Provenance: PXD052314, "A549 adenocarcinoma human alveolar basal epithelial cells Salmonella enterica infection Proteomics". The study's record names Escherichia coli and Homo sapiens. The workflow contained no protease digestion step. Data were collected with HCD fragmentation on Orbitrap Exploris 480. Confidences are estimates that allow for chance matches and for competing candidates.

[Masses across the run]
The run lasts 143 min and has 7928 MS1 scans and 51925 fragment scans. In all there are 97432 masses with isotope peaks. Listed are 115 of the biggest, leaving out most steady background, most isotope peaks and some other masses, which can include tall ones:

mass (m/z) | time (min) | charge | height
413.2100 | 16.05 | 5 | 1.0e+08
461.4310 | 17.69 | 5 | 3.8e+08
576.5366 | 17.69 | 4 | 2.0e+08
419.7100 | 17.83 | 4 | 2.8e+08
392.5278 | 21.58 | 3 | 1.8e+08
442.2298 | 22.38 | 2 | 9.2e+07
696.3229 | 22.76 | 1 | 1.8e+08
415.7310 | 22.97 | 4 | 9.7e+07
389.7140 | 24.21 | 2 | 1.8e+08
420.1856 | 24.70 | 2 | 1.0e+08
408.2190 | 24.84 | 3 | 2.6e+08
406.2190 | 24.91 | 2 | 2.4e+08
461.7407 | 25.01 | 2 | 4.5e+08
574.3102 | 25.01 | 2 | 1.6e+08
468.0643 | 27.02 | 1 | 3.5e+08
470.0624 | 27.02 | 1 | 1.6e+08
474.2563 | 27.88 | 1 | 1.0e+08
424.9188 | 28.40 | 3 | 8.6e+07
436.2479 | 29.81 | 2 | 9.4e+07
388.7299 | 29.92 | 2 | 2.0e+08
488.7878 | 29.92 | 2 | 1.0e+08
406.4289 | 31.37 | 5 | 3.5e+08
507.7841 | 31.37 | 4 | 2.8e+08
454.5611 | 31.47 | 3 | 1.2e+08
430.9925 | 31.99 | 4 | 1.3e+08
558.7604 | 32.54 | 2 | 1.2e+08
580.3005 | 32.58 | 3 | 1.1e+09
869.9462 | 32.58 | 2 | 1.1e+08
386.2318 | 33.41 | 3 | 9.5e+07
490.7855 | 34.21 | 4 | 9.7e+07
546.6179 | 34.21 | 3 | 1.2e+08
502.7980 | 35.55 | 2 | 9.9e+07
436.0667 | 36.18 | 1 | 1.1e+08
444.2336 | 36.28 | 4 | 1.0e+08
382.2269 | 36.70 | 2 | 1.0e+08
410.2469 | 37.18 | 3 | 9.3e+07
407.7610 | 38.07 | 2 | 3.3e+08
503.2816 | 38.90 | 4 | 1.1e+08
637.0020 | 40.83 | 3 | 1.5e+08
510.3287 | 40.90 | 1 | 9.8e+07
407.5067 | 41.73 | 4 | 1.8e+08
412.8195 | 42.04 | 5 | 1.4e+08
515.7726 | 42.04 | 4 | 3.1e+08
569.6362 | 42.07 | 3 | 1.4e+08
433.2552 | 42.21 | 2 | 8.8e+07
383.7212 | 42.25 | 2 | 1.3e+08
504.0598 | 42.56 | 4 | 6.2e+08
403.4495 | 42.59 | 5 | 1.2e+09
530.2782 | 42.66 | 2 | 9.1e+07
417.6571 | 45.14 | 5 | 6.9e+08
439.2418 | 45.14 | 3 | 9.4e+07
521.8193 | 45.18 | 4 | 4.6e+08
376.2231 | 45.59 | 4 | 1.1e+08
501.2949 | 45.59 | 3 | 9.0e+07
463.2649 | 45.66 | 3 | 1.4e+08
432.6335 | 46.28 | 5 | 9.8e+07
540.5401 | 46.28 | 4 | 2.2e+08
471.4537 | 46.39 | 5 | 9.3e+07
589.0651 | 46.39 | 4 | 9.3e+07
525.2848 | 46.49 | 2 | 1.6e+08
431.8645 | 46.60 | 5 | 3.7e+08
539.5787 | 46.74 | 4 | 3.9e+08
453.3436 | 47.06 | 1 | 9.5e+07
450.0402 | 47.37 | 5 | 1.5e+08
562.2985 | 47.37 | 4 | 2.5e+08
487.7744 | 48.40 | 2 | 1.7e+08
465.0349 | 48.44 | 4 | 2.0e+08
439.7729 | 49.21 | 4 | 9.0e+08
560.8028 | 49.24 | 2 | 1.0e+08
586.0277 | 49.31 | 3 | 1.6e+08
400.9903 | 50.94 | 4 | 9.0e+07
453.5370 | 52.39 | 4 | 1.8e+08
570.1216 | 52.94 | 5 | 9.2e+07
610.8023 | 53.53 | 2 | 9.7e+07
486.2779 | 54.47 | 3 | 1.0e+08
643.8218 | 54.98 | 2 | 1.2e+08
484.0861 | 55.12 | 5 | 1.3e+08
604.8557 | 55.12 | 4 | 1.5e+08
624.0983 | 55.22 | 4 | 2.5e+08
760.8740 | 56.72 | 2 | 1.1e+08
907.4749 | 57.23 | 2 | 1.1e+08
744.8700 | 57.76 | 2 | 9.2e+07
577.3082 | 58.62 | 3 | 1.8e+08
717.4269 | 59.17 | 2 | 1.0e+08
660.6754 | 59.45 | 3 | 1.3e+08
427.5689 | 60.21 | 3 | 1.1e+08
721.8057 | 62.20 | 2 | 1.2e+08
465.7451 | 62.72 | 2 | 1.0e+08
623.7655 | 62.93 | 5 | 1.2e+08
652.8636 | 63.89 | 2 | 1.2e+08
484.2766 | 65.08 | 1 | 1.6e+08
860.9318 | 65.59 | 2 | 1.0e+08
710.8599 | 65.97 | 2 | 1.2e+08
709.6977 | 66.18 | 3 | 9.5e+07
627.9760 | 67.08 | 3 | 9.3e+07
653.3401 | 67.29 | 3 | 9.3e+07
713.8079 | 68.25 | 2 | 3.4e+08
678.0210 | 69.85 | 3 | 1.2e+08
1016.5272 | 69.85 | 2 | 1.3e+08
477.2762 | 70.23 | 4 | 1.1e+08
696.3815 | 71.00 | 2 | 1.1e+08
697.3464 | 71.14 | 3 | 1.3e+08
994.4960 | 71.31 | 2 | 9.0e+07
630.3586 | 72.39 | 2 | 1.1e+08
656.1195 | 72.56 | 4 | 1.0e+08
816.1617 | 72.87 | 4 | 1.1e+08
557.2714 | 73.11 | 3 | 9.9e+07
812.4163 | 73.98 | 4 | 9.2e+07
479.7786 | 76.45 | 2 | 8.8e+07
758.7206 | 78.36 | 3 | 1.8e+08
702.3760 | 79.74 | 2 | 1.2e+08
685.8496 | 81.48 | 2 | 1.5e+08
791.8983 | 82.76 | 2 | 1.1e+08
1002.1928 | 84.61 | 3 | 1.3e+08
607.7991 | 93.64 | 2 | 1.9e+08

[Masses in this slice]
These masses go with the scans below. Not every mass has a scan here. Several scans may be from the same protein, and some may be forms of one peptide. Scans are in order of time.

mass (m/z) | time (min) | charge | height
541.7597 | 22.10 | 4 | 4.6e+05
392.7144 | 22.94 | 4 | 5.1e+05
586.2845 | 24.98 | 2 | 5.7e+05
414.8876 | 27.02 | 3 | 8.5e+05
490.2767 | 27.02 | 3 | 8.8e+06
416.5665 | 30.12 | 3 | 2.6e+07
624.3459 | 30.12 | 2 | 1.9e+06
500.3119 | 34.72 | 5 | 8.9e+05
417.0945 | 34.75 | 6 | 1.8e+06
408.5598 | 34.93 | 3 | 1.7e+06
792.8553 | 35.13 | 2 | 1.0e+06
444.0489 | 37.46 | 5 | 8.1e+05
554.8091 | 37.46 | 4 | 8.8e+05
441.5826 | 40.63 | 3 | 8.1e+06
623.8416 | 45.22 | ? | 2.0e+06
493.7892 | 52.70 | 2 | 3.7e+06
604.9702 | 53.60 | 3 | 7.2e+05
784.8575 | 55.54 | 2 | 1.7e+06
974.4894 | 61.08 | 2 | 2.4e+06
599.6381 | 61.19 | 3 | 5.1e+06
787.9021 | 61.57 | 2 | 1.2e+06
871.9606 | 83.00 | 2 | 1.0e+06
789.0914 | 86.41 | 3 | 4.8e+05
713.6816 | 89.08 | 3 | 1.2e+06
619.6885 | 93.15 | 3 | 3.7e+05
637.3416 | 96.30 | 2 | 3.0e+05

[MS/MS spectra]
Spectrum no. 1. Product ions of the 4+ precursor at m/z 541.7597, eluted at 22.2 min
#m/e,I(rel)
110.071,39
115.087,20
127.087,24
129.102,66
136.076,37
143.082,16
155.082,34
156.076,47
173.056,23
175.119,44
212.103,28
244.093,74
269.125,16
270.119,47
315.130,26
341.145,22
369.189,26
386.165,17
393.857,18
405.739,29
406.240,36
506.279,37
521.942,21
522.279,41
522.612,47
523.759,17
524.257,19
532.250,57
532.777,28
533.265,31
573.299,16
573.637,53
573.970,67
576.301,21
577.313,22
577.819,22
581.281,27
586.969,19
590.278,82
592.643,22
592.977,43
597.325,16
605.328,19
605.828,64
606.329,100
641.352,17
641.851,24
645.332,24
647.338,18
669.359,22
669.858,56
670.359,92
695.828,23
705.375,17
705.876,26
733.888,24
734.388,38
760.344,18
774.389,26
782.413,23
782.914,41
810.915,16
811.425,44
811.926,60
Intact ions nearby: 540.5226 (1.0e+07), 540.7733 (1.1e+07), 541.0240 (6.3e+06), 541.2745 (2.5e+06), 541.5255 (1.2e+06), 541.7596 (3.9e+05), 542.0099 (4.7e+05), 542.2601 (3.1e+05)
Interpretation: RNPHAAKDSSDPNELYVNH (0.99)
Protein: DNA-directed RNA polymerases I and III subunit RPAC1 (POLR1C, O15160)
Assigned peaks: {"156.076": "y1", "270.119": "y2", "369.189": "y3", "532.250": "y4", "645.332": "y5", "774.389": "y6", "576.301": "b5", "647.338": "b6", "590.278": "b11++", "393.857": "b11+++", "695.828": "b13++", "760.344": "b14++", "523.759": "b10-H2O++", "524.257": "b10-NH3++", "581.281": "b11-H2O++", "341.145": "int. PNE", "110.071": "imm H", "136.076": "imm Y"}

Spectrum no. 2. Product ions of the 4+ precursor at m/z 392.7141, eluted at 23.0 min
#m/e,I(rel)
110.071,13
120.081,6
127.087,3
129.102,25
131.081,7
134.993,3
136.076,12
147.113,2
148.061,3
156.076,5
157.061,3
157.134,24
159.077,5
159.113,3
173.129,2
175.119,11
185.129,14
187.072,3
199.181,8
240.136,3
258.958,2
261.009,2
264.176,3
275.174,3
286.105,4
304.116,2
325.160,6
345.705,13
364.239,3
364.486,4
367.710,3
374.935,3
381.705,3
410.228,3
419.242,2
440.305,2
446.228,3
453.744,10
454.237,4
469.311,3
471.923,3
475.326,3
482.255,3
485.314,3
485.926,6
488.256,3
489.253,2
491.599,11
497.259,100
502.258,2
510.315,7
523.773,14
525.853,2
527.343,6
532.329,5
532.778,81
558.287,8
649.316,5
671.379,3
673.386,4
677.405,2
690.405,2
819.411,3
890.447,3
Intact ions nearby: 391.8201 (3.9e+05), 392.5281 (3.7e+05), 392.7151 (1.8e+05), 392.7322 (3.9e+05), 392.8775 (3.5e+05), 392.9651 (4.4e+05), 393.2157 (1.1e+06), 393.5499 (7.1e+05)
Interpretation: PRHGSNIEAMSKLK (0.90)
Protein: Acetyl-CoA acetyltransferase, cytosolic (ACAT2, Q9BWD1)
Assigned peaks: {"147.113": "y1", "475.326": "y4", "159.113": "y4+++", "677.405": "y6", "649.316": "b6", "325.160": "b6++", "381.705": "b7++", "446.228": "b8++", "129.102": "y1-H2O", "110.071": "imm H"}

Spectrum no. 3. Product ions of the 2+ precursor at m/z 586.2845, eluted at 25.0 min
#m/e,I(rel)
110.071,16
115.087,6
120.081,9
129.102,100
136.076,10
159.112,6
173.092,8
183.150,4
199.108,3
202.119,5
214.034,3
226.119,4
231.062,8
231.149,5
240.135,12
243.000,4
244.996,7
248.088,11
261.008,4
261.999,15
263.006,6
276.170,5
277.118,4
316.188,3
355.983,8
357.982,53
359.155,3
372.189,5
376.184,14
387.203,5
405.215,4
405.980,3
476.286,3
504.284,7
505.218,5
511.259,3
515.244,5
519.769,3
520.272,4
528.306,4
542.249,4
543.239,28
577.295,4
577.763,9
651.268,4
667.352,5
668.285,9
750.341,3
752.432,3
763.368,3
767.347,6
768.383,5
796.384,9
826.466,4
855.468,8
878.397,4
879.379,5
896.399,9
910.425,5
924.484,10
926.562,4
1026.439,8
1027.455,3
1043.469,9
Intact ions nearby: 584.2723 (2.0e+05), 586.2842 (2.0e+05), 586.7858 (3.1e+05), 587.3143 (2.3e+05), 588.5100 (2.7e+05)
Interpretation: KFEVYEKND (0.99)
Protein: Dihydrofolate reductase (DHFR, P00374)
Assigned peaks: {"248.088": "y2", "376.184": "y3", "505.218": "y4", "668.285": "y5", "767.347": "y6", "896.399": "y7", "1043.469": "y8", "276.170": "b2", "405.215": "b3", "504.284": "b4", "667.352": "b5", "796.384": "b6", "924.484": "b7", "519.769": "b8++", "231.062": "y2-NH3", "359.155": "y3-NH3", "651.268": "y5-NH3", "750.341": "y6-NH3", "878.397": "y7-H2O", "879.379": "y7-NH3", "1026.439": "y8-NH3", "387.203": "b3-H2O", "511.259": "b8-NH3++", "476.286": "a4", "577.763": "p-NH3++", "372.189": "int. EKN", "120.081": "imm F", "136.076": "imm Y", "520.272": "b8++ isotope"}

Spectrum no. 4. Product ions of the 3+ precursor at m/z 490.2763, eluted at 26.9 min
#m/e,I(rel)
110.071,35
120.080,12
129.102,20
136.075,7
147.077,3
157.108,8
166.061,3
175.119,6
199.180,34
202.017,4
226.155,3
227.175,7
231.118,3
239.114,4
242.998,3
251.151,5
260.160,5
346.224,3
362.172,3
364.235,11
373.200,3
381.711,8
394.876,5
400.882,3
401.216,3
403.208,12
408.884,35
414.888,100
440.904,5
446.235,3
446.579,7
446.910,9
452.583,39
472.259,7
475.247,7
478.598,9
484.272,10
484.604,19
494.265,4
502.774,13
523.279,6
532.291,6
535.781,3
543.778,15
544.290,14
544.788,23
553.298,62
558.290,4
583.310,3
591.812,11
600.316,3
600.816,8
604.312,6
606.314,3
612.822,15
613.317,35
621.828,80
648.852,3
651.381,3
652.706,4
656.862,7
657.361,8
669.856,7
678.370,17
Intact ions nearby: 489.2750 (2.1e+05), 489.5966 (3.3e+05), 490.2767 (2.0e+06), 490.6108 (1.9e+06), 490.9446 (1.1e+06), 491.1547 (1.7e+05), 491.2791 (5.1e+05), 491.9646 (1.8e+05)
Interpretation: LLHTLERMGRSR (0.99)
Protein: Acetyl-CoA acetyltransferase, cytosolic (ACAT2, Q9BWD1)
Assigned peaks: {"175.119": "y1", "606.314": "y5", "381.711": "y6++", "446.235": "y7++", "502.774": "y8++", "553.298": "y9++", "621.828": "y10++", "414.888": "y10+++", "678.370": "y11++", "452.583": "y11+++", "227.175": "b2", "364.235": "b3", "157.108": "y1-H2O", "373.200": "y6-NH3++", "494.265": "y8-NH3++", "544.290": "y9-H2O++", "544.788": "y9-NH3++", "612.822": "y10-H2O++", "613.317": "y10-NH3++", "669.856": "y11-NH3++", "346.224": "b3-H2O", "199.180": "a2", "484.272": "p-H2O+++", "484.604": "p-NH3+++", "239.114": "int. HT", "251.151": "int. LH", "110.071": "imm H"}

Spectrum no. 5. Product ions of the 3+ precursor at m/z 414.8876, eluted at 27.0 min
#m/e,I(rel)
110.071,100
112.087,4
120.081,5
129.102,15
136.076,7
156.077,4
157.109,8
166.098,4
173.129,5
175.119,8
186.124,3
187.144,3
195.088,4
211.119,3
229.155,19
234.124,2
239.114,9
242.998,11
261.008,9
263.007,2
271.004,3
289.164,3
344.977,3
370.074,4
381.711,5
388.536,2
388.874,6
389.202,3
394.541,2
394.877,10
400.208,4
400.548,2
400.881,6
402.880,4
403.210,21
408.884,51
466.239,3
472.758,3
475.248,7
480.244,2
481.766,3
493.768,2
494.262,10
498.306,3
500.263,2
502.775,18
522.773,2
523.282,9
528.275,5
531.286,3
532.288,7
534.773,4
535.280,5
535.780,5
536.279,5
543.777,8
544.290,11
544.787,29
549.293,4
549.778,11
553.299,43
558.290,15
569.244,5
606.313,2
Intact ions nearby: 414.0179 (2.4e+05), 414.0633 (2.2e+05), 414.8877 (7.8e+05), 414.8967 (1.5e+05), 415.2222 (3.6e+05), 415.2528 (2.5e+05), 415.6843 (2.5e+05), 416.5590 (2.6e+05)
Relative to scan 4, this peptide measures about 226.17 Da lighter. The peaks in common include scan 4's y1, y5, y6++, y8++ and y9++.
Interpretation: HTLERMGRSR (0.99)
Protein: Acetyl-CoA acetyltransferase, cytosolic (ACAT2, Q9BWD1)
Assigned peaks: {"175.119": "y1", "606.313": "y5", "381.711": "y6++", "502.775": "y8++", "553.299": "y9++", "239.114": "b2", "534.773": "b9++", "157.109": "y1-H2O", "493.768": "y8-H2O++", "494.262": "y8-NH3++", "544.290": "y9-H2O++", "544.787": "y9-NH3++", "211.119": "a2", "408.884": "p-H2O+++", "110.071": "imm H", "112.087": "imm R-NH3"}

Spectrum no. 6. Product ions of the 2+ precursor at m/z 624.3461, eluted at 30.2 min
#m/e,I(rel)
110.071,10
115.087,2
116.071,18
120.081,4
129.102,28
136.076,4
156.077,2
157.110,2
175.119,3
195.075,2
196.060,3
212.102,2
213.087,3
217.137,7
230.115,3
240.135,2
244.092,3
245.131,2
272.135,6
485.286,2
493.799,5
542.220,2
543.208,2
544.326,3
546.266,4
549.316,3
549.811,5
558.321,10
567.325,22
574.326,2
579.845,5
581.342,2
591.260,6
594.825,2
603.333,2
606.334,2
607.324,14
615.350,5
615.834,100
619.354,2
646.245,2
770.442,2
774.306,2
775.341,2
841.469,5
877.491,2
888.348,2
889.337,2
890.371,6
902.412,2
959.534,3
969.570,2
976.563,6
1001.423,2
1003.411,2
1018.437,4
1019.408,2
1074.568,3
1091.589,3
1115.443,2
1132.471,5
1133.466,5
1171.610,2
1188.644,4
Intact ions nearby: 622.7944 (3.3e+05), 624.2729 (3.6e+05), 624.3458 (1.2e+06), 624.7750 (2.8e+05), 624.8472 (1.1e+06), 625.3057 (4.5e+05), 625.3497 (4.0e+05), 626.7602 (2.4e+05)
Interpretation: RDVFRLAKEN (0.99)
Protein: 26S proteasome regulatory subunit 6B (PSMC4, P43686)
Assigned peaks: {"574.326": "y5", "877.491": "y7", "976.563": "y8", "1091.589": "y9", "272.135": "b2", "493.799": "b8++", "558.321": "b9++", "244.092": "y2-H2O", "959.534": "y8-NH3", "1074.568": "y9-NH3", "770.442": "b6-NH3", "841.469": "b7-NH3", "969.570": "b8-NH3", "485.286": "b8-NH3++", "549.316": "b9-H2O++", "549.811": "b9-NH3++", "615.350": "p-H2O++", "615.834": "p-NH3++", "120.081": "imm F"}

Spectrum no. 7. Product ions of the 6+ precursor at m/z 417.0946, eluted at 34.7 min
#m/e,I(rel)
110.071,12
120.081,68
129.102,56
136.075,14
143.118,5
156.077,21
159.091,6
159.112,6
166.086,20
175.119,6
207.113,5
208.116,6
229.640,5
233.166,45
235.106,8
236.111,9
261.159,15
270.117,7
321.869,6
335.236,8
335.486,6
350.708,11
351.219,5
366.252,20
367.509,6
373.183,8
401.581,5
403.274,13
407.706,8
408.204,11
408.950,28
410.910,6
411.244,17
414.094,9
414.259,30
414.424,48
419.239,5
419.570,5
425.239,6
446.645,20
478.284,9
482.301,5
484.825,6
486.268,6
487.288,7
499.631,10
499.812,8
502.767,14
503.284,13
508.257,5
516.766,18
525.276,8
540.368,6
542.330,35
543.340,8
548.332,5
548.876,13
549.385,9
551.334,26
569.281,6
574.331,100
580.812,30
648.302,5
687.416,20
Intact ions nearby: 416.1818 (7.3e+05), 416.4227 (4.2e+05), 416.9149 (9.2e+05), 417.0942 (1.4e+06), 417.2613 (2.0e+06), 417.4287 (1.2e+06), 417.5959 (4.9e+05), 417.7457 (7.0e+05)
Interpretation: SREIFRNEKLKKVVRLARVR (0.90)
Protein: DNA-directed RNA polymerases I and III subunit RPAC1 (POLR1C, O15160)
Assigned peaks: {"175.119": "y1", "484.825": "y8++", "548.876": "y9++", "366.252": "y9+++", "408.950": "y10+++", "446.645": "y11+++", "373.183": "b3", "486.268": "b4", "516.766": "b8++", "580.812": "b9++", "425.239": "b10+++", "540.368": "y9-NH3++", "508.257": "b8-NH3++", "414.094": "p-H2O^6", "414.259": "p-NH3^6", "120.081": "imm F", "414.424": "p-NH3^6 isotope"}

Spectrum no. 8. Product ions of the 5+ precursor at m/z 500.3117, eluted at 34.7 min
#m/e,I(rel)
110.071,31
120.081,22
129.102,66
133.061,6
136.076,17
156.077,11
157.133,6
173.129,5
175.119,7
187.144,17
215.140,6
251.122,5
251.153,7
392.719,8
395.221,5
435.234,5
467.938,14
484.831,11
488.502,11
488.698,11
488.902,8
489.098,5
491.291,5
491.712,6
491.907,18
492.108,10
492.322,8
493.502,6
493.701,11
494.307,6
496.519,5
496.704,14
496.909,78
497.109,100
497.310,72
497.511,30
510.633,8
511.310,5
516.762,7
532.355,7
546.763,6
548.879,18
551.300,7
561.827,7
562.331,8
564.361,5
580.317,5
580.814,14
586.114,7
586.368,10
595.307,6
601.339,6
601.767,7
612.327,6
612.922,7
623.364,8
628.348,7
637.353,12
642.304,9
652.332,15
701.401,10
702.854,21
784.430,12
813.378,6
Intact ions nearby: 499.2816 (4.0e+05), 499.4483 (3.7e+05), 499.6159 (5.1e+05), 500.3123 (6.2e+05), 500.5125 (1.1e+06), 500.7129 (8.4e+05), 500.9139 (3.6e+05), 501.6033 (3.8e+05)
The same neutral mass as scan 7, at another charge and at about the same time. The peaks in common include scan 7's b8++, b9++, y1, y8++ and y9++.
Interpretation: SREIFRNEKLKKVVRLARVR (0.90)
Protein: DNA-directed RNA polymerases I and III subunit RPAC1 (POLR1C, O15160)
Assigned peaks: {"175.119": "y1", "484.831": "y8++", "548.879": "y9++", "612.922": "y10++", "532.355": "y13+++", "395.221": "b6++", "516.762": "b8++", "580.814": "b9++", "637.353": "b10++", "701.401": "b11++", "467.938": "b11+++", "510.633": "b12+++", "628.348": "b10-H2O++", "496.704": "p-H2O^5", "496.909": "p-NH3^5", "120.081": "imm F", "497.109": "p-NH3^5 isotope", "497.310": "p-NH3^5 2nd isotope", "497.511": "p-NH3^5 3rd isotope"}

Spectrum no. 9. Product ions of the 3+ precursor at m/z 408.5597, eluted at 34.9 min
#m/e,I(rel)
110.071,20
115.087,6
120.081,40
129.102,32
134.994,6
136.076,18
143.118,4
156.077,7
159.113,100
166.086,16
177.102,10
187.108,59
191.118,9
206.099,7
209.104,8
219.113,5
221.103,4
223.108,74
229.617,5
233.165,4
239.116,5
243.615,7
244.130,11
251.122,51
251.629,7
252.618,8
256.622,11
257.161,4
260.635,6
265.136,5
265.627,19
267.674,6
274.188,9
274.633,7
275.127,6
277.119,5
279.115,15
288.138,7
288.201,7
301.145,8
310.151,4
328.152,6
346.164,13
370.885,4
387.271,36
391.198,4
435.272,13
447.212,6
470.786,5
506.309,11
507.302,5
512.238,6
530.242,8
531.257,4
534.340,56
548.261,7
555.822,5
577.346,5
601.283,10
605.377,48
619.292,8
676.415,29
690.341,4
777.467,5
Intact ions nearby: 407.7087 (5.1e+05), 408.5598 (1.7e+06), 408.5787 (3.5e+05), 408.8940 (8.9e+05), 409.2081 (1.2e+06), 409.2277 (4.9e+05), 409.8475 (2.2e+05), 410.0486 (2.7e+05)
Interpretation: AHHTTAAFIRV (0.99)
Protein: 26S proteasome regulatory subunit 6B (PSMC4, P43686)
Assigned peaks: {"274.188": "y2", "387.271": "y3", "534.340": "y4", "267.674": "y4++", "605.377": "y5", "676.415": "y6", "777.467": "y7", "209.104": "b2", "346.164": "b3", "447.212": "b4", "548.261": "b5", "274.633": "b5++", "619.292": "b6", "310.151": "b6++", "690.341": "b7", "257.161": "y2-NH3", "328.152": "b3-H2O", "530.242": "b5-H2O", "265.627": "b5-H2O++", "601.283": "b6-H2O", "301.145": "b6-H2O++", "244.130": "int. TAA", "391.198": "int. TAAF", "110.071": "imm H", "120.081": "imm F"}

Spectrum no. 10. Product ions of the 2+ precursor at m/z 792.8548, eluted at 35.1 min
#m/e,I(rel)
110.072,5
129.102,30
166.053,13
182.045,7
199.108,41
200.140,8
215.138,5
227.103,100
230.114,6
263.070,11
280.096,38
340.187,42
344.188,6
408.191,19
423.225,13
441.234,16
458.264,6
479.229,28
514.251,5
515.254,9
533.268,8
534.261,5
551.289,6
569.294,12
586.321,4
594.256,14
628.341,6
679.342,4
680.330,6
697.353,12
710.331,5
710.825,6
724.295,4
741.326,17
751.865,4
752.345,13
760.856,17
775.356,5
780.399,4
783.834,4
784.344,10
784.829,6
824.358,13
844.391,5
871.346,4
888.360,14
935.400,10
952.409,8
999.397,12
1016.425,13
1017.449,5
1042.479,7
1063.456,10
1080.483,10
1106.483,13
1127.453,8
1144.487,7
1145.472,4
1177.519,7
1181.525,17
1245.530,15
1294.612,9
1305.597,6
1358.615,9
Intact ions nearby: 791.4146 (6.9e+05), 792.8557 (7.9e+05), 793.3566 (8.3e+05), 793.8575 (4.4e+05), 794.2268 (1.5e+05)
Interpretation: PELTQQMFDSKNM[Oxidation] (0.80) / PELTQQM[Oxidation]FDSKNM (0.15)
Protein: Tubulin beta-2A chain (TUBB2A, Q13885) (or a close relative)
Assigned peaks under the best match: {"166.053": "y1", "280.096": "y2", "408.191": "y3", "888.360": "y7", "1016.425": "y8", "1144.487": "y9", "1245.530": "y10", "1358.615": "y11", "227.103": "b2", "340.187": "b3", "441.234": "b4", "569.294": "b5", "697.353": "b6", "1177.519": "b10", "710.331": "b12++", "263.070": "y2-NH3", "824.358": "y7-CH4SO", "999.397": "y8-NH3", "1080.483": "y9-CH4SO", "1127.453": "y9-NH3", "1181.525": "y10-CH4SO", "1294.612": "y11-CH4SO", "423.225": "b4-H2O", "551.289": "b5-H2O", "679.342": "b6-H2O", "680.330": "b6-NH3", "199.108": "a2", "760.856": "p-CH4SO++", "784.344": "p-NH3++", "215.138": "int. LT", "230.114": "int. TQ"}

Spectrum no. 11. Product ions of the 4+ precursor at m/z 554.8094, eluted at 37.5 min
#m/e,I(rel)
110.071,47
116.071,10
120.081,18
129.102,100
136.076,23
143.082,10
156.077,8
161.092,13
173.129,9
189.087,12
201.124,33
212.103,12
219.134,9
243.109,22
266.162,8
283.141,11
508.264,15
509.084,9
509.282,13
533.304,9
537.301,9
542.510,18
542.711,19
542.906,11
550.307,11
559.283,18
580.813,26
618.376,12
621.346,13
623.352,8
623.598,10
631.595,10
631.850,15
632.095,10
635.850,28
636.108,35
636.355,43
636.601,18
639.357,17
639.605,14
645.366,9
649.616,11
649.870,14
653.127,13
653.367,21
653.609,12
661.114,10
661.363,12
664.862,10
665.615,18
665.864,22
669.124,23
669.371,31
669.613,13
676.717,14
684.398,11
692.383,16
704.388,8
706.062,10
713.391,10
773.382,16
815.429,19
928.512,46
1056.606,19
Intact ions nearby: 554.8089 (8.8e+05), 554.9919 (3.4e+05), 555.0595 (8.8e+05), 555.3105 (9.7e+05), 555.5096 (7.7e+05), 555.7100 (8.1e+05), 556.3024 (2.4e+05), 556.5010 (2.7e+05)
Interpretation: STIDRELLKPNASVALHKHS (0.99)
Protein: 26S proteasome regulatory subunit 6B (PSMC4, P43686)
Assigned peaks: {"243.109": "y2", "508.264": "y4", "621.346": "y5", "692.383": "y6", "580.813": "y11++", "676.717": "y18+++", "189.087": "b2", "815.429": "b7", "928.512": "b8", "1056.606": "b9", "713.391": "b13++", "704.388": "b19+++", "635.850": "y12-H2O++", "636.355": "y12-NH3++", "661.363": "b12-NH3++", "161.092": "a2", "550.307": "p-H2O++++", "283.141": "int. PNA", "110.071": "imm H"}

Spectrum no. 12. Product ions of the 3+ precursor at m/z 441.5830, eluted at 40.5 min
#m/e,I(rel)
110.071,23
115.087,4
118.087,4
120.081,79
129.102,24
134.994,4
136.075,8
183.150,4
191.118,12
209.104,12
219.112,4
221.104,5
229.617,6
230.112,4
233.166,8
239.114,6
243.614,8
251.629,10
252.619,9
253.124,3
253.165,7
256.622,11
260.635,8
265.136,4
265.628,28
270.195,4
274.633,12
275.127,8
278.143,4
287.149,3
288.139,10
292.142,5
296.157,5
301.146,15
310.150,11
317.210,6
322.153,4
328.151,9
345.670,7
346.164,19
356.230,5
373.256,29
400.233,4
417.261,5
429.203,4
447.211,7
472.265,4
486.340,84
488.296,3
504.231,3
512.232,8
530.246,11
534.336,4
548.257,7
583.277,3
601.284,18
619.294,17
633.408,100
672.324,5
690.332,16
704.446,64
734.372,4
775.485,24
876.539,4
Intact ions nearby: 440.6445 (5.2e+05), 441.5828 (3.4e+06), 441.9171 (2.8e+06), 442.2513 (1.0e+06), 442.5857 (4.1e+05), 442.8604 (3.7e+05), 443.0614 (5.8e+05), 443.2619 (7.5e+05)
Against scan 9, this peptide measures about 99.07 Da heavier. Recurring here: that scan's b2, b3, b4, b5, b5++, b6, b6++ and b7. Shifted by that mass, divided by the ion's charge: that scan's y2 to 373.256 (y3 here), y3 to 486.340 (y4 here), y4 to 633.408 (y5 here), y4++ to 317.210 (y5++ here), y5 to 704.446 (y6 here).
Interpretation: AHHTTAAFIRVV (0.99)
Protein: 26S proteasome regulatory subunit 6B (PSMC4, P43686)
Assigned peaks: {"118.087": "y1", "373.256": "y3", "486.340": "y4", "633.408": "y5", "317.210": "y5++", "704.446": "y6", "775.485": "y7", "876.539": "y8", "209.104": "b2", "346.164": "b3", "447.211": "b4", "548.257": "b5", "274.633": "b5++", "619.294": "b6", "310.150": "b6++", "690.332": "b7", "345.670": "b7++", "356.230": "y3-NH3", "328.151": "b3-H2O", "429.203": "b4-H2O", "530.246": "b5-H2O", "265.628": "b5-H2O++", "601.284": "b6-H2O", "301.146": "b6-H2O++", "672.324": "b7-H2O", "191.118": "int. AF-CO", "219.112": "int. AF", "221.104": "int. HT-H2O", "239.114": "int. HT", "270.195": "int. IR", "275.127": "int. HH", "417.261": "int. FIR", "488.296": "int. AFIR", "110.071": "imm H", "120.081": "imm F"}

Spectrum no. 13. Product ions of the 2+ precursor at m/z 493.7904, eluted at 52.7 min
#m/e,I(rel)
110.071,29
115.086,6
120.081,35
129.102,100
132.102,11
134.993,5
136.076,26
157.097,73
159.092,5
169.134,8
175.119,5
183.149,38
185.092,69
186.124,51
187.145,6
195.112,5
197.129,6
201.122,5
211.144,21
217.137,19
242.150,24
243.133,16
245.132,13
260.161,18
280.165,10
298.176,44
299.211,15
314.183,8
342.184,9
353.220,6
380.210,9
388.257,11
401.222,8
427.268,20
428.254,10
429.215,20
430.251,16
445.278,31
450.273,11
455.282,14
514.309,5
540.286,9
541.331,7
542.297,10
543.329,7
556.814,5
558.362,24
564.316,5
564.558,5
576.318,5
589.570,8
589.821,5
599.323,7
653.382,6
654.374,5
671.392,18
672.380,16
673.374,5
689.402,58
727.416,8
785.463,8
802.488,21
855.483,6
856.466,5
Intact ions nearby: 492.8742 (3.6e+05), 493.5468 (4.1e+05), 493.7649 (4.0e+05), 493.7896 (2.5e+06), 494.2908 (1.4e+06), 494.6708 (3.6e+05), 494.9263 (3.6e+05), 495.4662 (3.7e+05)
Interpretation: SPIMLGKQL (0.99)
Protein: Desumoylating isopeptidase 1 (DESI1, Q6ICB0)
Assigned peaks: {"132.102": "y1", "260.161": "y2", "388.257": "y3", "445.278": "y4", "558.362": "y5", "689.402": "y6", "802.488": "y7", "450.273": "y8++", "185.092": "b2", "298.176": "b3", "429.215": "b4", "542.297": "b5", "599.323": "b6", "727.416": "b7", "855.483": "b8", "242.150": "y2-H2O", "243.133": "y2-NH3", "427.268": "y4-H2O", "428.254": "y4-NH3", "541.331": "y5-NH3", "672.380": "y6-NH3", "785.463": "y7-NH3", "280.165": "b3-H2O", "157.097": "a2", "401.222": "a4", "514.309": "a5", "183.149": "int. PI-CO", "186.124": "int. GK", "211.144": "int. PI", "217.137": "int. IM-CO", "245.132": "int. IM", "314.183": "int. GKQ", "342.184": "int. PIM", "430.251": "int. MLGK"}

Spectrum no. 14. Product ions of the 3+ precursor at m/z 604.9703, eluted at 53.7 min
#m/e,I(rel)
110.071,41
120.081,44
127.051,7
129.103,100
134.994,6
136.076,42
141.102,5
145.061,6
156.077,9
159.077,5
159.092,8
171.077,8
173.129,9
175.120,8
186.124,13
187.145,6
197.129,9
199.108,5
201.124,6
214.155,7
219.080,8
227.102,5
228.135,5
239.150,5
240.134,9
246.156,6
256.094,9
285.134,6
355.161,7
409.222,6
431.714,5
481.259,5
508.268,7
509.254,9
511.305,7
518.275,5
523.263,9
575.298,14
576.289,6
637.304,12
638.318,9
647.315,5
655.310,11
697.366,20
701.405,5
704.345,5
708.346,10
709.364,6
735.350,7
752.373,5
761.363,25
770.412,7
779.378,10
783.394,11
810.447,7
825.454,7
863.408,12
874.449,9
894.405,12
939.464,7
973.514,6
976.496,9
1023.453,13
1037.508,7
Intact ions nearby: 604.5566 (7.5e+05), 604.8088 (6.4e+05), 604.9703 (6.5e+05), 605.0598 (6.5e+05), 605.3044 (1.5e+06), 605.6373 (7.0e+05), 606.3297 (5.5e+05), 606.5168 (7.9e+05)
Interpretation: GSEFVQKYLGEGPRM[Oxidation]V (0.99)
Protein: 26S proteasome regulatory subunit 6B (PSMC4, P43686)
Assigned peaks: {"518.275": "y4", "575.298": "y5", "704.345": "y6", "761.363": "y7", "874.449": "y8", "1037.508": "y9", "770.412": "y13++", "145.061": "b2", "939.464": "b8", "201.124": "y2-CH4SO", "697.366": "y7-CH4SO", "810.447": "y8-CH4SO", "973.514": "y9-CH4SO", "127.051": "b2-H2O", "256.094": "b3-H2O", "120.081": "imm F", "136.076": "imm Y"}
Likely interfering peptide: QLFHPEQLITGKEDAANNYAR, 4+, precursor 604.56. Ions: y1 175.120, y2 246.156, y3 409.222, y4 523.263, y5 637.304, y6 708.346, b6 752.373, y7 779.378, y8 894.405, y9 1023.453

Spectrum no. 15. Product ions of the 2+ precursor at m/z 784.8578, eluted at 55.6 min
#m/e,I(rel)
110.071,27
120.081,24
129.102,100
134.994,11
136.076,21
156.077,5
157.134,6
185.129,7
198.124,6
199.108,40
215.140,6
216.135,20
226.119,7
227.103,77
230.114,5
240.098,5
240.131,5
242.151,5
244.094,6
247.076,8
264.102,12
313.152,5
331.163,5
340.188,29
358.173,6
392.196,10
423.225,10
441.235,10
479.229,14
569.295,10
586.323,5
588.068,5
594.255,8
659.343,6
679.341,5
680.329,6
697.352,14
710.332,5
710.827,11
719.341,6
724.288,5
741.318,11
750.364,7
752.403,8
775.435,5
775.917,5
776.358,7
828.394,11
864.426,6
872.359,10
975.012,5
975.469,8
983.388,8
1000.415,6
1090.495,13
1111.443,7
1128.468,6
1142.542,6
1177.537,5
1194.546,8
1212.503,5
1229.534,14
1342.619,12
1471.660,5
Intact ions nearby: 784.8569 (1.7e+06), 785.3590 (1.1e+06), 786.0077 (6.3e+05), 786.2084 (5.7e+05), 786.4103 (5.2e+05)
Interpretation: PELTQQMFDSKNM (0.99)
Protein: Tubulin beta-2A chain (TUBB2A, Q13885) (or a close relative)
Assigned peaks: {"264.102": "y2", "392.196": "y3", "479.229": "y4", "594.255": "y5", "741.318": "y6", "872.359": "y7", "1000.415": "y8", "1128.468": "y9", "1229.534": "y10", "1342.619": "y11", "1471.660": "y12", "227.103": "b2", "340.188": "b3", "441.235": "b4", "569.295": "b5", "697.352": "b6", "828.394": "b7", "975.469": "b8", "1090.495": "b9", "1177.537": "b10", "710.332": "b12++", "247.076": "y2-NH3", "983.388": "y8-NH3", "1111.443": "y9-NH3", "1212.503": "y10-NH3", "423.225": "b4-H2O", "679.341": "b6-H2O", "680.329": "b6-NH3", "199.108": "a2", "198.124": "int. SK-H2O", "215.140": "int. LT", "216.135": "int. SK", "230.114": "int. TQ", "313.152": "int. DSK-H2O", "331.163": "int. DSK", "358.173": "int. TQQ", "120.081": "imm F"}

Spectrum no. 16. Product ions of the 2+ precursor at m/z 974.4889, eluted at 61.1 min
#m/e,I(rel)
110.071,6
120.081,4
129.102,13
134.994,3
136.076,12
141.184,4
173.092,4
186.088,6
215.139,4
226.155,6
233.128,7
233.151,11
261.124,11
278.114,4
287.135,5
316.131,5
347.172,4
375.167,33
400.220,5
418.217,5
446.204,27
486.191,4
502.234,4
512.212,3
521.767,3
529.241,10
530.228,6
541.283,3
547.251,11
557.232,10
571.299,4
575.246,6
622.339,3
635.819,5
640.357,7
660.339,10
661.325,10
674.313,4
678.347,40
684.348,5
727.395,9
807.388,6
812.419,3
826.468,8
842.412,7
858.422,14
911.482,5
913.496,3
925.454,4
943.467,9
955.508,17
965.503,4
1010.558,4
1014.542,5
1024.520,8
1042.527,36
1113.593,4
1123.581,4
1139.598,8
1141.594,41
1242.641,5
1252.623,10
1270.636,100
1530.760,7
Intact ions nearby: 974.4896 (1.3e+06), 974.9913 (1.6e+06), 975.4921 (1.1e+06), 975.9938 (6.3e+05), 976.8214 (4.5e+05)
Interpretation: MPSPKVSDTVVEPYNATL (0.99)
Protein: Tubulin beta-2A chain (TUBB2A, Q13885) (or a close relative)
Assigned peaks: {"233.151": "y2", "678.347": "y6", "807.388": "y7", "316.131": "b3", "541.283": "b5", "640.357": "b6", "727.395": "b7", "842.412": "b8", "943.467": "b9", "1042.527": "b10", "521.767": "b10++", "1141.594": "b11", "571.299": "b11++", "1270.636": "b12", "635.819": "b12++", "684.348": "b13++", "1530.760": "b14", "858.422": "b16++", "215.139": "y2-H2O", "400.220": "y4-H2O", "660.339": "y6-H2O", "661.325": "y6-NH3", "622.339": "b6-H2O", "925.454": "b9-H2O", "1024.520": "b10-H2O", "1123.581": "b11-H2O", "1252.623": "b12-H2O", "1242.641": "a12", "965.503": "p-H2O++", "173.092": "int. AT", "186.088": "int. NA", "226.155": "int. PK", "233.128": "int. PY-CO", "261.124": "int. PY", "278.114": "int. YN", "287.135": "int. NAT", "375.167": "int. PYN", "446.204": "int. PYNA", "547.251": "int. PYNAT", "136.076": "imm Y"}

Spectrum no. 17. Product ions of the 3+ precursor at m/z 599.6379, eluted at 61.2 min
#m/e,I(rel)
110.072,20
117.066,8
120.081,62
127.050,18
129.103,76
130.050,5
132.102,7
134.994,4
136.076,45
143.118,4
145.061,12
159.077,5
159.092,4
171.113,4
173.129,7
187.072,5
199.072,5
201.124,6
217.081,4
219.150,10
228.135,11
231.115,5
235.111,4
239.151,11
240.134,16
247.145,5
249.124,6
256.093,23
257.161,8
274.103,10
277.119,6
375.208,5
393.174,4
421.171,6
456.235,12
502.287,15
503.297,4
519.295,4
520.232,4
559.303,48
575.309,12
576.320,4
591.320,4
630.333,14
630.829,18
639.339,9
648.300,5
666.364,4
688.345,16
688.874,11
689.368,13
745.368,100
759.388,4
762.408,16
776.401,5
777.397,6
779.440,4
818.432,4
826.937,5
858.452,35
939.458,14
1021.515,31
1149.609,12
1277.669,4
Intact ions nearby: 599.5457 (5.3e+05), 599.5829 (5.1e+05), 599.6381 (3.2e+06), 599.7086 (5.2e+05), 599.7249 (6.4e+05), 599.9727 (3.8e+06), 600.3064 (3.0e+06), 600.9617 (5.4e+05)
Against scan 14, this peptide measures about 16.00 Da lighter. The peaks in common include that scan's b2 and b8. Moved by the same mass: that scan's y4 to 502.287, y5 to 559.303, y6 to 688.345, y7 to 745.368, y8 to 858.452.
Interpretation: GSEFVQKYLGEGPRMV (0.99)
Protein: 26S proteasome regulatory subunit 6B (PSMC4, P43686)
Assigned peaks: {"249.124": "y2", "502.287": "y4", "559.303": "y5", "688.345": "y6", "745.368": "y7", "858.452": "y8", "1021.515": "y9", "1149.609": "y10", "575.309": "y10++", "1277.669": "y11", "639.339": "y11++", "688.874": "y12++", "762.408": "y13++", "826.937": "y14++", "145.061": "b2", "274.103": "b3", "421.171": "b4", "648.300": "b6", "776.401": "b7", "939.458": "b8", "231.115": "y2-H2O", "630.333": "y11-H2O++", "630.829": "y11-NH3++", "127.050": "b2-H2O", "256.093": "b3-H2O", "117.066": "a2", "143.118": "int. LG-CO", "159.077": "int. GE-CO", "171.113": "int. LG", "187.072": "int. GE", "199.072": "int. SE-H2O", "217.081": "int. SE", "219.150": "int. FV-CO", "228.135": "int. VQ", "247.145": "int. FV", "257.161": "int. QK", "277.119": "int. EF", "503.297": "int. FVQK", "519.295": "int. VQKY", "120.081": "imm F", "136.076": "imm Y"}

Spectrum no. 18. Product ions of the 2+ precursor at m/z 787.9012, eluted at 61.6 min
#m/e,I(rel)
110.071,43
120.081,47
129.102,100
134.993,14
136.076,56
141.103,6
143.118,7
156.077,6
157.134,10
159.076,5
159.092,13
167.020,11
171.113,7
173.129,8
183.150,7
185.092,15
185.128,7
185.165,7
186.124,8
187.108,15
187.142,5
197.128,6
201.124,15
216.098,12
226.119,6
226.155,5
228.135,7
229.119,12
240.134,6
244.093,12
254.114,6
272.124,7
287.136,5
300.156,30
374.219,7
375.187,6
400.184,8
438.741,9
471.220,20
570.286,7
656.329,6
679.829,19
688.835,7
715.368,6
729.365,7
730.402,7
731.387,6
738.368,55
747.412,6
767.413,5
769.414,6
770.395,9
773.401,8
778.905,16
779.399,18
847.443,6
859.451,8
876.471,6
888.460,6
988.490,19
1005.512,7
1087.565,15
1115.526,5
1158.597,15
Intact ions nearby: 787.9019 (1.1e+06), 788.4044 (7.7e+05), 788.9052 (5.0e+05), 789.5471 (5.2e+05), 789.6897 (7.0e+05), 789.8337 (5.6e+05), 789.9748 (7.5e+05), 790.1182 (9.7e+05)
Interpretation: [Acetyl]-AASQAVEEMRSRVV (0.99)
Protein: DNA-directed RNA polymerases I and III subunit RPAC1 (POLR1C, O15160)
Assigned peaks: {"876.471": "y7", "438.741": "y7++", "1005.512": "y8", "731.387": "y13++", "185.092": "b2", "272.124": "b3", "400.184": "b4", "471.220": "b5", "570.286": "b6", "1115.526": "b10", "679.829": "b12++", "729.365": "b13++", "730.402": "y6-NH3", "859.451": "y7-NH3", "988.490": "y8-NH3", "1087.565": "y9-NH3", "1158.597": "y10-NH3", "254.114": "b3-H2O", "778.905": "p-H2O++", "779.399": "p-NH3++", "287.136": "int. ASQ", "300.156": "int. AVE"}

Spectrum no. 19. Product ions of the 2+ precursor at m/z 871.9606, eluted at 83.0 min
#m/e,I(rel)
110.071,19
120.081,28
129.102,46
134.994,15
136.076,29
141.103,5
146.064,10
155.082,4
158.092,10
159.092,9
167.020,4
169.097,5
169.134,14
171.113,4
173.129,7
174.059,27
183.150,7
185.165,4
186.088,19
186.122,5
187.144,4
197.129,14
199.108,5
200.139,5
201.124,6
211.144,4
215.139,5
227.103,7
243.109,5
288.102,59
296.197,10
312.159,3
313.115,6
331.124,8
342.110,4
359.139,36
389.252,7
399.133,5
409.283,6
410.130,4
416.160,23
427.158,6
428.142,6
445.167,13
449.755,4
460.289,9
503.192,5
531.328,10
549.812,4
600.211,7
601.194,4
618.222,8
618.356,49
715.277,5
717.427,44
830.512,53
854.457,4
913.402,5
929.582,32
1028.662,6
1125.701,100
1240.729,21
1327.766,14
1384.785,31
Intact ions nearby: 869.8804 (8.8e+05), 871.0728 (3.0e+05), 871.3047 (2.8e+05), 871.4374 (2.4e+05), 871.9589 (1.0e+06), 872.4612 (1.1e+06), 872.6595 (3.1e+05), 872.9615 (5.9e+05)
Interpretation: [Acetyl]-MNAGSDPVVIVSAARTI (0.99)
Protein: Acetyl-CoA acetyltransferase, cytosolic (ACAT2, Q9BWD1)
Assigned peaks: {"389.252": "y3", "460.289": "y4", "531.328": "y5", "618.356": "y6", "717.427": "y7", "830.512": "y8", "929.582": "y9", "1125.701": "y11", "1240.729": "y12", "1327.766": "y13", "1384.785": "y14", "174.059": "b1", "288.102": "b2", "359.139": "b3", "416.160": "b4", "503.192": "b5", "618.222": "b6", "715.277": "b7", "913.402": "b9", "215.139": "y2-H2O", "342.110": "b3-NH3", "399.133": "b4-NH3", "600.211": "b6-H2O", "601.194": "b6-NH3", "146.064": "a1", "158.092": "int. NA-CO", "169.134": "int. PV-CO", "186.088": "int. NA", "197.129": "int. PV", "243.109": "int. NAG", "296.197": "int. PVV", "331.124": "int. AGSD", "409.283": "int. PVVI"}

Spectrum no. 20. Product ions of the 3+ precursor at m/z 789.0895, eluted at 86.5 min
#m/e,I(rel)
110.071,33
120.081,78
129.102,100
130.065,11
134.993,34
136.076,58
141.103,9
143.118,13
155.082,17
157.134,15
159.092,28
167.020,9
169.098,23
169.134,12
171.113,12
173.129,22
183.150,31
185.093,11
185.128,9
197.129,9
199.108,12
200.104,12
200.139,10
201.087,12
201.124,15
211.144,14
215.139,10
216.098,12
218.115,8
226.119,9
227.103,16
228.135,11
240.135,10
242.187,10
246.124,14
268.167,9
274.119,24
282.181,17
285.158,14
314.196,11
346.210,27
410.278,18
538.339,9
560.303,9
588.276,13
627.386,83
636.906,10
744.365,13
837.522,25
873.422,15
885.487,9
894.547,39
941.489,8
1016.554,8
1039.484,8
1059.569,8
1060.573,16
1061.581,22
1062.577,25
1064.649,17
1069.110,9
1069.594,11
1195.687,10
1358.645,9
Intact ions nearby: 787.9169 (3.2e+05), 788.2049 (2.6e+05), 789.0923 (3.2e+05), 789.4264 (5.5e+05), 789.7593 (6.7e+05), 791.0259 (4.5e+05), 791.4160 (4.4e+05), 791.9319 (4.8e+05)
Interpretation: SWSQVGVEPSIMGIGPIPAIKQA (0.99)
Protein: Acetyl-CoA acetyltransferase, cytosolic (ACAT2, Q9BWD1)
Assigned peaks: {"218.115": "y2", "346.210": "y3", "627.386": "y6", "314.196": "y6++", "837.522": "y8", "894.547": "y9", "1064.649": "y11", "1195.687": "y12", "274.119": "b2", "588.276": "b5", "744.365": "b7", "873.422": "b8", "1358.645": "b13", "200.104": "y2-H2O", "201.087": "y2-NH3", "1039.484": "b10-H2O", "246.124": "a2", "228.135": "int. GIG", "268.167": "int. IGP", "282.181": "int. IPA", "285.158": "int. QVG", "410.278": "int. PAIK", "538.339": "int. PAIKQ", "159.092": "imm W"}

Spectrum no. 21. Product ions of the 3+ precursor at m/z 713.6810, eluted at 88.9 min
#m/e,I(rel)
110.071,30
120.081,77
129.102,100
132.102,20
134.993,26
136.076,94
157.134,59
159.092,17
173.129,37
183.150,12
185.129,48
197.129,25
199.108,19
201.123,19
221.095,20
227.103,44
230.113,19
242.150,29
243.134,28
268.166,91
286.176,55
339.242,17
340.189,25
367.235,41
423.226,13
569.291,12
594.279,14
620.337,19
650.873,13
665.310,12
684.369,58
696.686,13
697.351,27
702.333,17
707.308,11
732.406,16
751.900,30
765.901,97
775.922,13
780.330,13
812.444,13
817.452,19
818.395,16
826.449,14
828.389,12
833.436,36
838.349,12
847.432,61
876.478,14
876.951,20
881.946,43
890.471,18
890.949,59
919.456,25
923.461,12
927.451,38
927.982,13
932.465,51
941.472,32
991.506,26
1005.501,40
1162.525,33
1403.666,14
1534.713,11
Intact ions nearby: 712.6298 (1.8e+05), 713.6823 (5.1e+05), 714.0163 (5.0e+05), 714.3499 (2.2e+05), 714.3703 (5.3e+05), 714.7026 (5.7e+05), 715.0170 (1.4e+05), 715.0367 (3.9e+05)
Interpretation: no reliable match

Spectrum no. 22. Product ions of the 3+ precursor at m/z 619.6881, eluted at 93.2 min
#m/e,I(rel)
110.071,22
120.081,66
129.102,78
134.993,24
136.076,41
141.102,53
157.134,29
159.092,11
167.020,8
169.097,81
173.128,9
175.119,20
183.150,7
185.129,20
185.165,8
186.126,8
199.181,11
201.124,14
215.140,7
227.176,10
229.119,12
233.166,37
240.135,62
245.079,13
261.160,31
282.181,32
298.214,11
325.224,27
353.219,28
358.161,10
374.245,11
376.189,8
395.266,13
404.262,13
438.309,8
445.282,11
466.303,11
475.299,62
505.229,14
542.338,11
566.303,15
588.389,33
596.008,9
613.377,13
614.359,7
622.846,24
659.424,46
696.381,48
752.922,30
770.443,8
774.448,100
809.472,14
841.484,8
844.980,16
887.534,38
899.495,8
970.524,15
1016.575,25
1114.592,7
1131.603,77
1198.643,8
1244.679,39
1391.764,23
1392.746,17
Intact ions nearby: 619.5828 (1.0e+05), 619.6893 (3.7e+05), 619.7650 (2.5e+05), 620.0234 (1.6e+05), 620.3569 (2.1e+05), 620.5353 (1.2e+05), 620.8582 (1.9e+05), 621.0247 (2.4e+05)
Interpretation: APAIIFIDEIDAIATKR (0.99)
Protein: 26S proteasome regulatory subunit 6B (PSMC4, P43686)
Assigned peaks: {"175.119": "y1", "404.262": "y3", "475.299": "y4", "588.389": "y5", "659.424": "y6", "774.448": "y7", "887.534": "y8", "1016.575": "y9", "1131.603": "y10", "566.303": "y10++", "1244.679": "y11", "622.846": "y11++", "1391.764": "y12", "696.381": "y12++", "752.922": "y13++", "809.472": "y14++", "844.980": "y15++", "596.008": "y16+++", "169.097": "b2", "240.135": "b3", "353.219": "b4", "466.303": "b5", "613.377": "b6", "841.484": "b8", "970.524": "b9", "1198.643": "b11", "141.102": "a2", "325.224": "a4", "438.309": "a5", "157.134": "int. AI-CO", "185.129": "int. AI", "199.181": "int. II-CO", "201.124": "int. ID-CO", "227.176": "int. II", "229.119": "int. ID", "233.166": "int. IF-CO", "245.079": "int. DE", "261.160": "int. IF", "282.181": "int. PAI", "298.214": "int. AII", "358.161": "int. IDE", "374.245": "int. IIF", "376.189": "int. FID", "395.266": "int. PAII", "445.282": "int. AIIF", "505.229": "int. FIDE", "542.338": "int. PAIIF", "120.081": "imm F"}

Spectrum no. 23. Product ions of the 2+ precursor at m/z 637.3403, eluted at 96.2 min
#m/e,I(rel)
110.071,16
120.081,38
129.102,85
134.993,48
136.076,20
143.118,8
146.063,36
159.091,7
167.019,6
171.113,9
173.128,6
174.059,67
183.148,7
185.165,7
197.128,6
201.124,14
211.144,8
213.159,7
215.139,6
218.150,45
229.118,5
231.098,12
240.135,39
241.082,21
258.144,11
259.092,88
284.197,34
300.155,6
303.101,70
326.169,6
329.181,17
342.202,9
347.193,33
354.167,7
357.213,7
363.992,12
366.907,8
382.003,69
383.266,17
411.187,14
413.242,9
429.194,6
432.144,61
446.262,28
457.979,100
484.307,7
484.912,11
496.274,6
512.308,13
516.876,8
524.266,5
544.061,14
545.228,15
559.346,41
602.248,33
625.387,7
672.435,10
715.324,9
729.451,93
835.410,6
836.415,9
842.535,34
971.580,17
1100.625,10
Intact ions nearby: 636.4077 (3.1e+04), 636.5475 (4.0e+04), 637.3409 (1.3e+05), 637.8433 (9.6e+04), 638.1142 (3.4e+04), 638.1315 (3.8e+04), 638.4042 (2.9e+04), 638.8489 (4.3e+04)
Interpretation: [Acetyl]-MEEIGILVEKA (0.99)
Protein: 26S proteasome regulatory subunit 6B (PSMC4, P43686)
Assigned peaks: {"218.150": "y2", "347.193": "y3", "446.262": "y4", "559.346": "y5", "672.435": "y6", "729.451": "y7", "842.535": "y8", "971.580": "y9", "1100.625": "y10", "174.059": "b1", "303.101": "b2", "432.144": "b3", "545.228": "b4", "602.248": "b5", "201.124": "y2-NH3", "329.181": "y3-H2O", "146.063": "a1", "143.118": "int. IG-CO", "171.113": "int. IG", "185.165": "int. LV-CO", "213.159": "int. LV", "229.118": "int. VE", "231.098": "int. EE-CO", "240.135": "int. EK-H2O", "241.082": "int. EE-H2O", "258.144": "int. EK", "259.092": "int. EE", "284.197": "int. IGI", "300.155": "int. EIG", "342.202": "int. LVE", "357.213": "int. VEK", "383.266": "int. GILV", "413.242": "int. EIGI"}

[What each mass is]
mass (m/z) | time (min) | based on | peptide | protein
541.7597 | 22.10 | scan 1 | RNPHAAKDSSDPNELYVNH | POLR1C
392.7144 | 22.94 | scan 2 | PRHGSNIEAMSKLK | ACAT2
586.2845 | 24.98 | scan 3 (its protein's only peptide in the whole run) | KFEVYEKND | DHFR (rests on one peptide)
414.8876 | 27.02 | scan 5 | HTLERMGRSR | ACAT2
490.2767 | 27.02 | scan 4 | LLHTLERMGRSR | ACAT2
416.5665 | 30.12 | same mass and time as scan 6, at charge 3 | RDVFRLAKEN | PSMC4
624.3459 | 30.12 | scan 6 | RDVFRLAKEN | PSMC4
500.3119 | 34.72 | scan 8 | SREIFRNEKLKKVVRLARVR | POLR1C
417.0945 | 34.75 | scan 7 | SREIFRNEKLKKVVRLARVR | POLR1C
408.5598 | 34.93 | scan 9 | AHHTTAAFIRV | PSMC4
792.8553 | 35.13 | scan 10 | PELTQQMFDSKNM[Oxidation] (site uncertain) | TUBB2A (or a close relative)
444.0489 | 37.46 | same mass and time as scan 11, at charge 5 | STIDRELLKPNASVALHKHS | PSMC4
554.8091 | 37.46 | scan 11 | STIDRELLKPNASVALHKHS | PSMC4
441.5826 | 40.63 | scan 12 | AHHTTAAFIRVV | PSMC4
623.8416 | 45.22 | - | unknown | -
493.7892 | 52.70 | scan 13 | SPIMLGKQL | DESI1
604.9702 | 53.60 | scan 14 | GSEFVQKYLGEGPRM[Oxidation]V | PSMC4
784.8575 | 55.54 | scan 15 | PELTQQMFDSKNM | TUBB2A (or a close relative)
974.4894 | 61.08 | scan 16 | MPSPKVSDTVVEPYNATL | TUBB2A (or a close relative)
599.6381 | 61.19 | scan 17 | GSEFVQKYLGEGPRMV | PSMC4
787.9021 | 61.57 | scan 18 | [Acetyl]-AASQAVEEMRSRVV | POLR1C
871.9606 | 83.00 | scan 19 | [Acetyl]-MNAGSDPVVIVSAARTI | ACAT2
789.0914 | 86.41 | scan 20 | SWSQVGVEPSIMGIGPIPAIKQA | ACAT2
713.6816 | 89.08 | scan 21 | unknown | -
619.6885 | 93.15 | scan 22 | APAIIFIDEIDAIATKR | PSMC4
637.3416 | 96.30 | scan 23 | [Acetyl]-MEEIGILVEKA | PSMC4

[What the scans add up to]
- Scans 1, 7, 8 and 18: 3 peptides of DNA-directed RNA polymerases I and III subunit RPAC1 (POLR1C, O15160). These scans cover residues 2-15, 148-166 and 284-303 of its 346 residues.
- Scans 2, 4, 5, 19 and 20: 5 peptides of Acetyl-CoA acetyltransferase, cytosolic (ACAT2, Q9BWD1). These scans cover residues 1-17, 222-235, 282-304 and 366-377 of its 397 residues.
- Scans 6, 9, 11, 12, 14, 17, 22 and 23: 7 peptides of 26S proteasome regulatory subunit 6B (PSMC4, P43686). These scans cover residues 1-11, 117-136 and 220-274 of its 418 residues.
- Scans 10, 15 and 16: 2 peptides of Tubulin beta-2A chain (TUBB2A, Q13885). These scans cover residues 170-187 and 287-299 of its 445 residues. Each could also come from a close relative.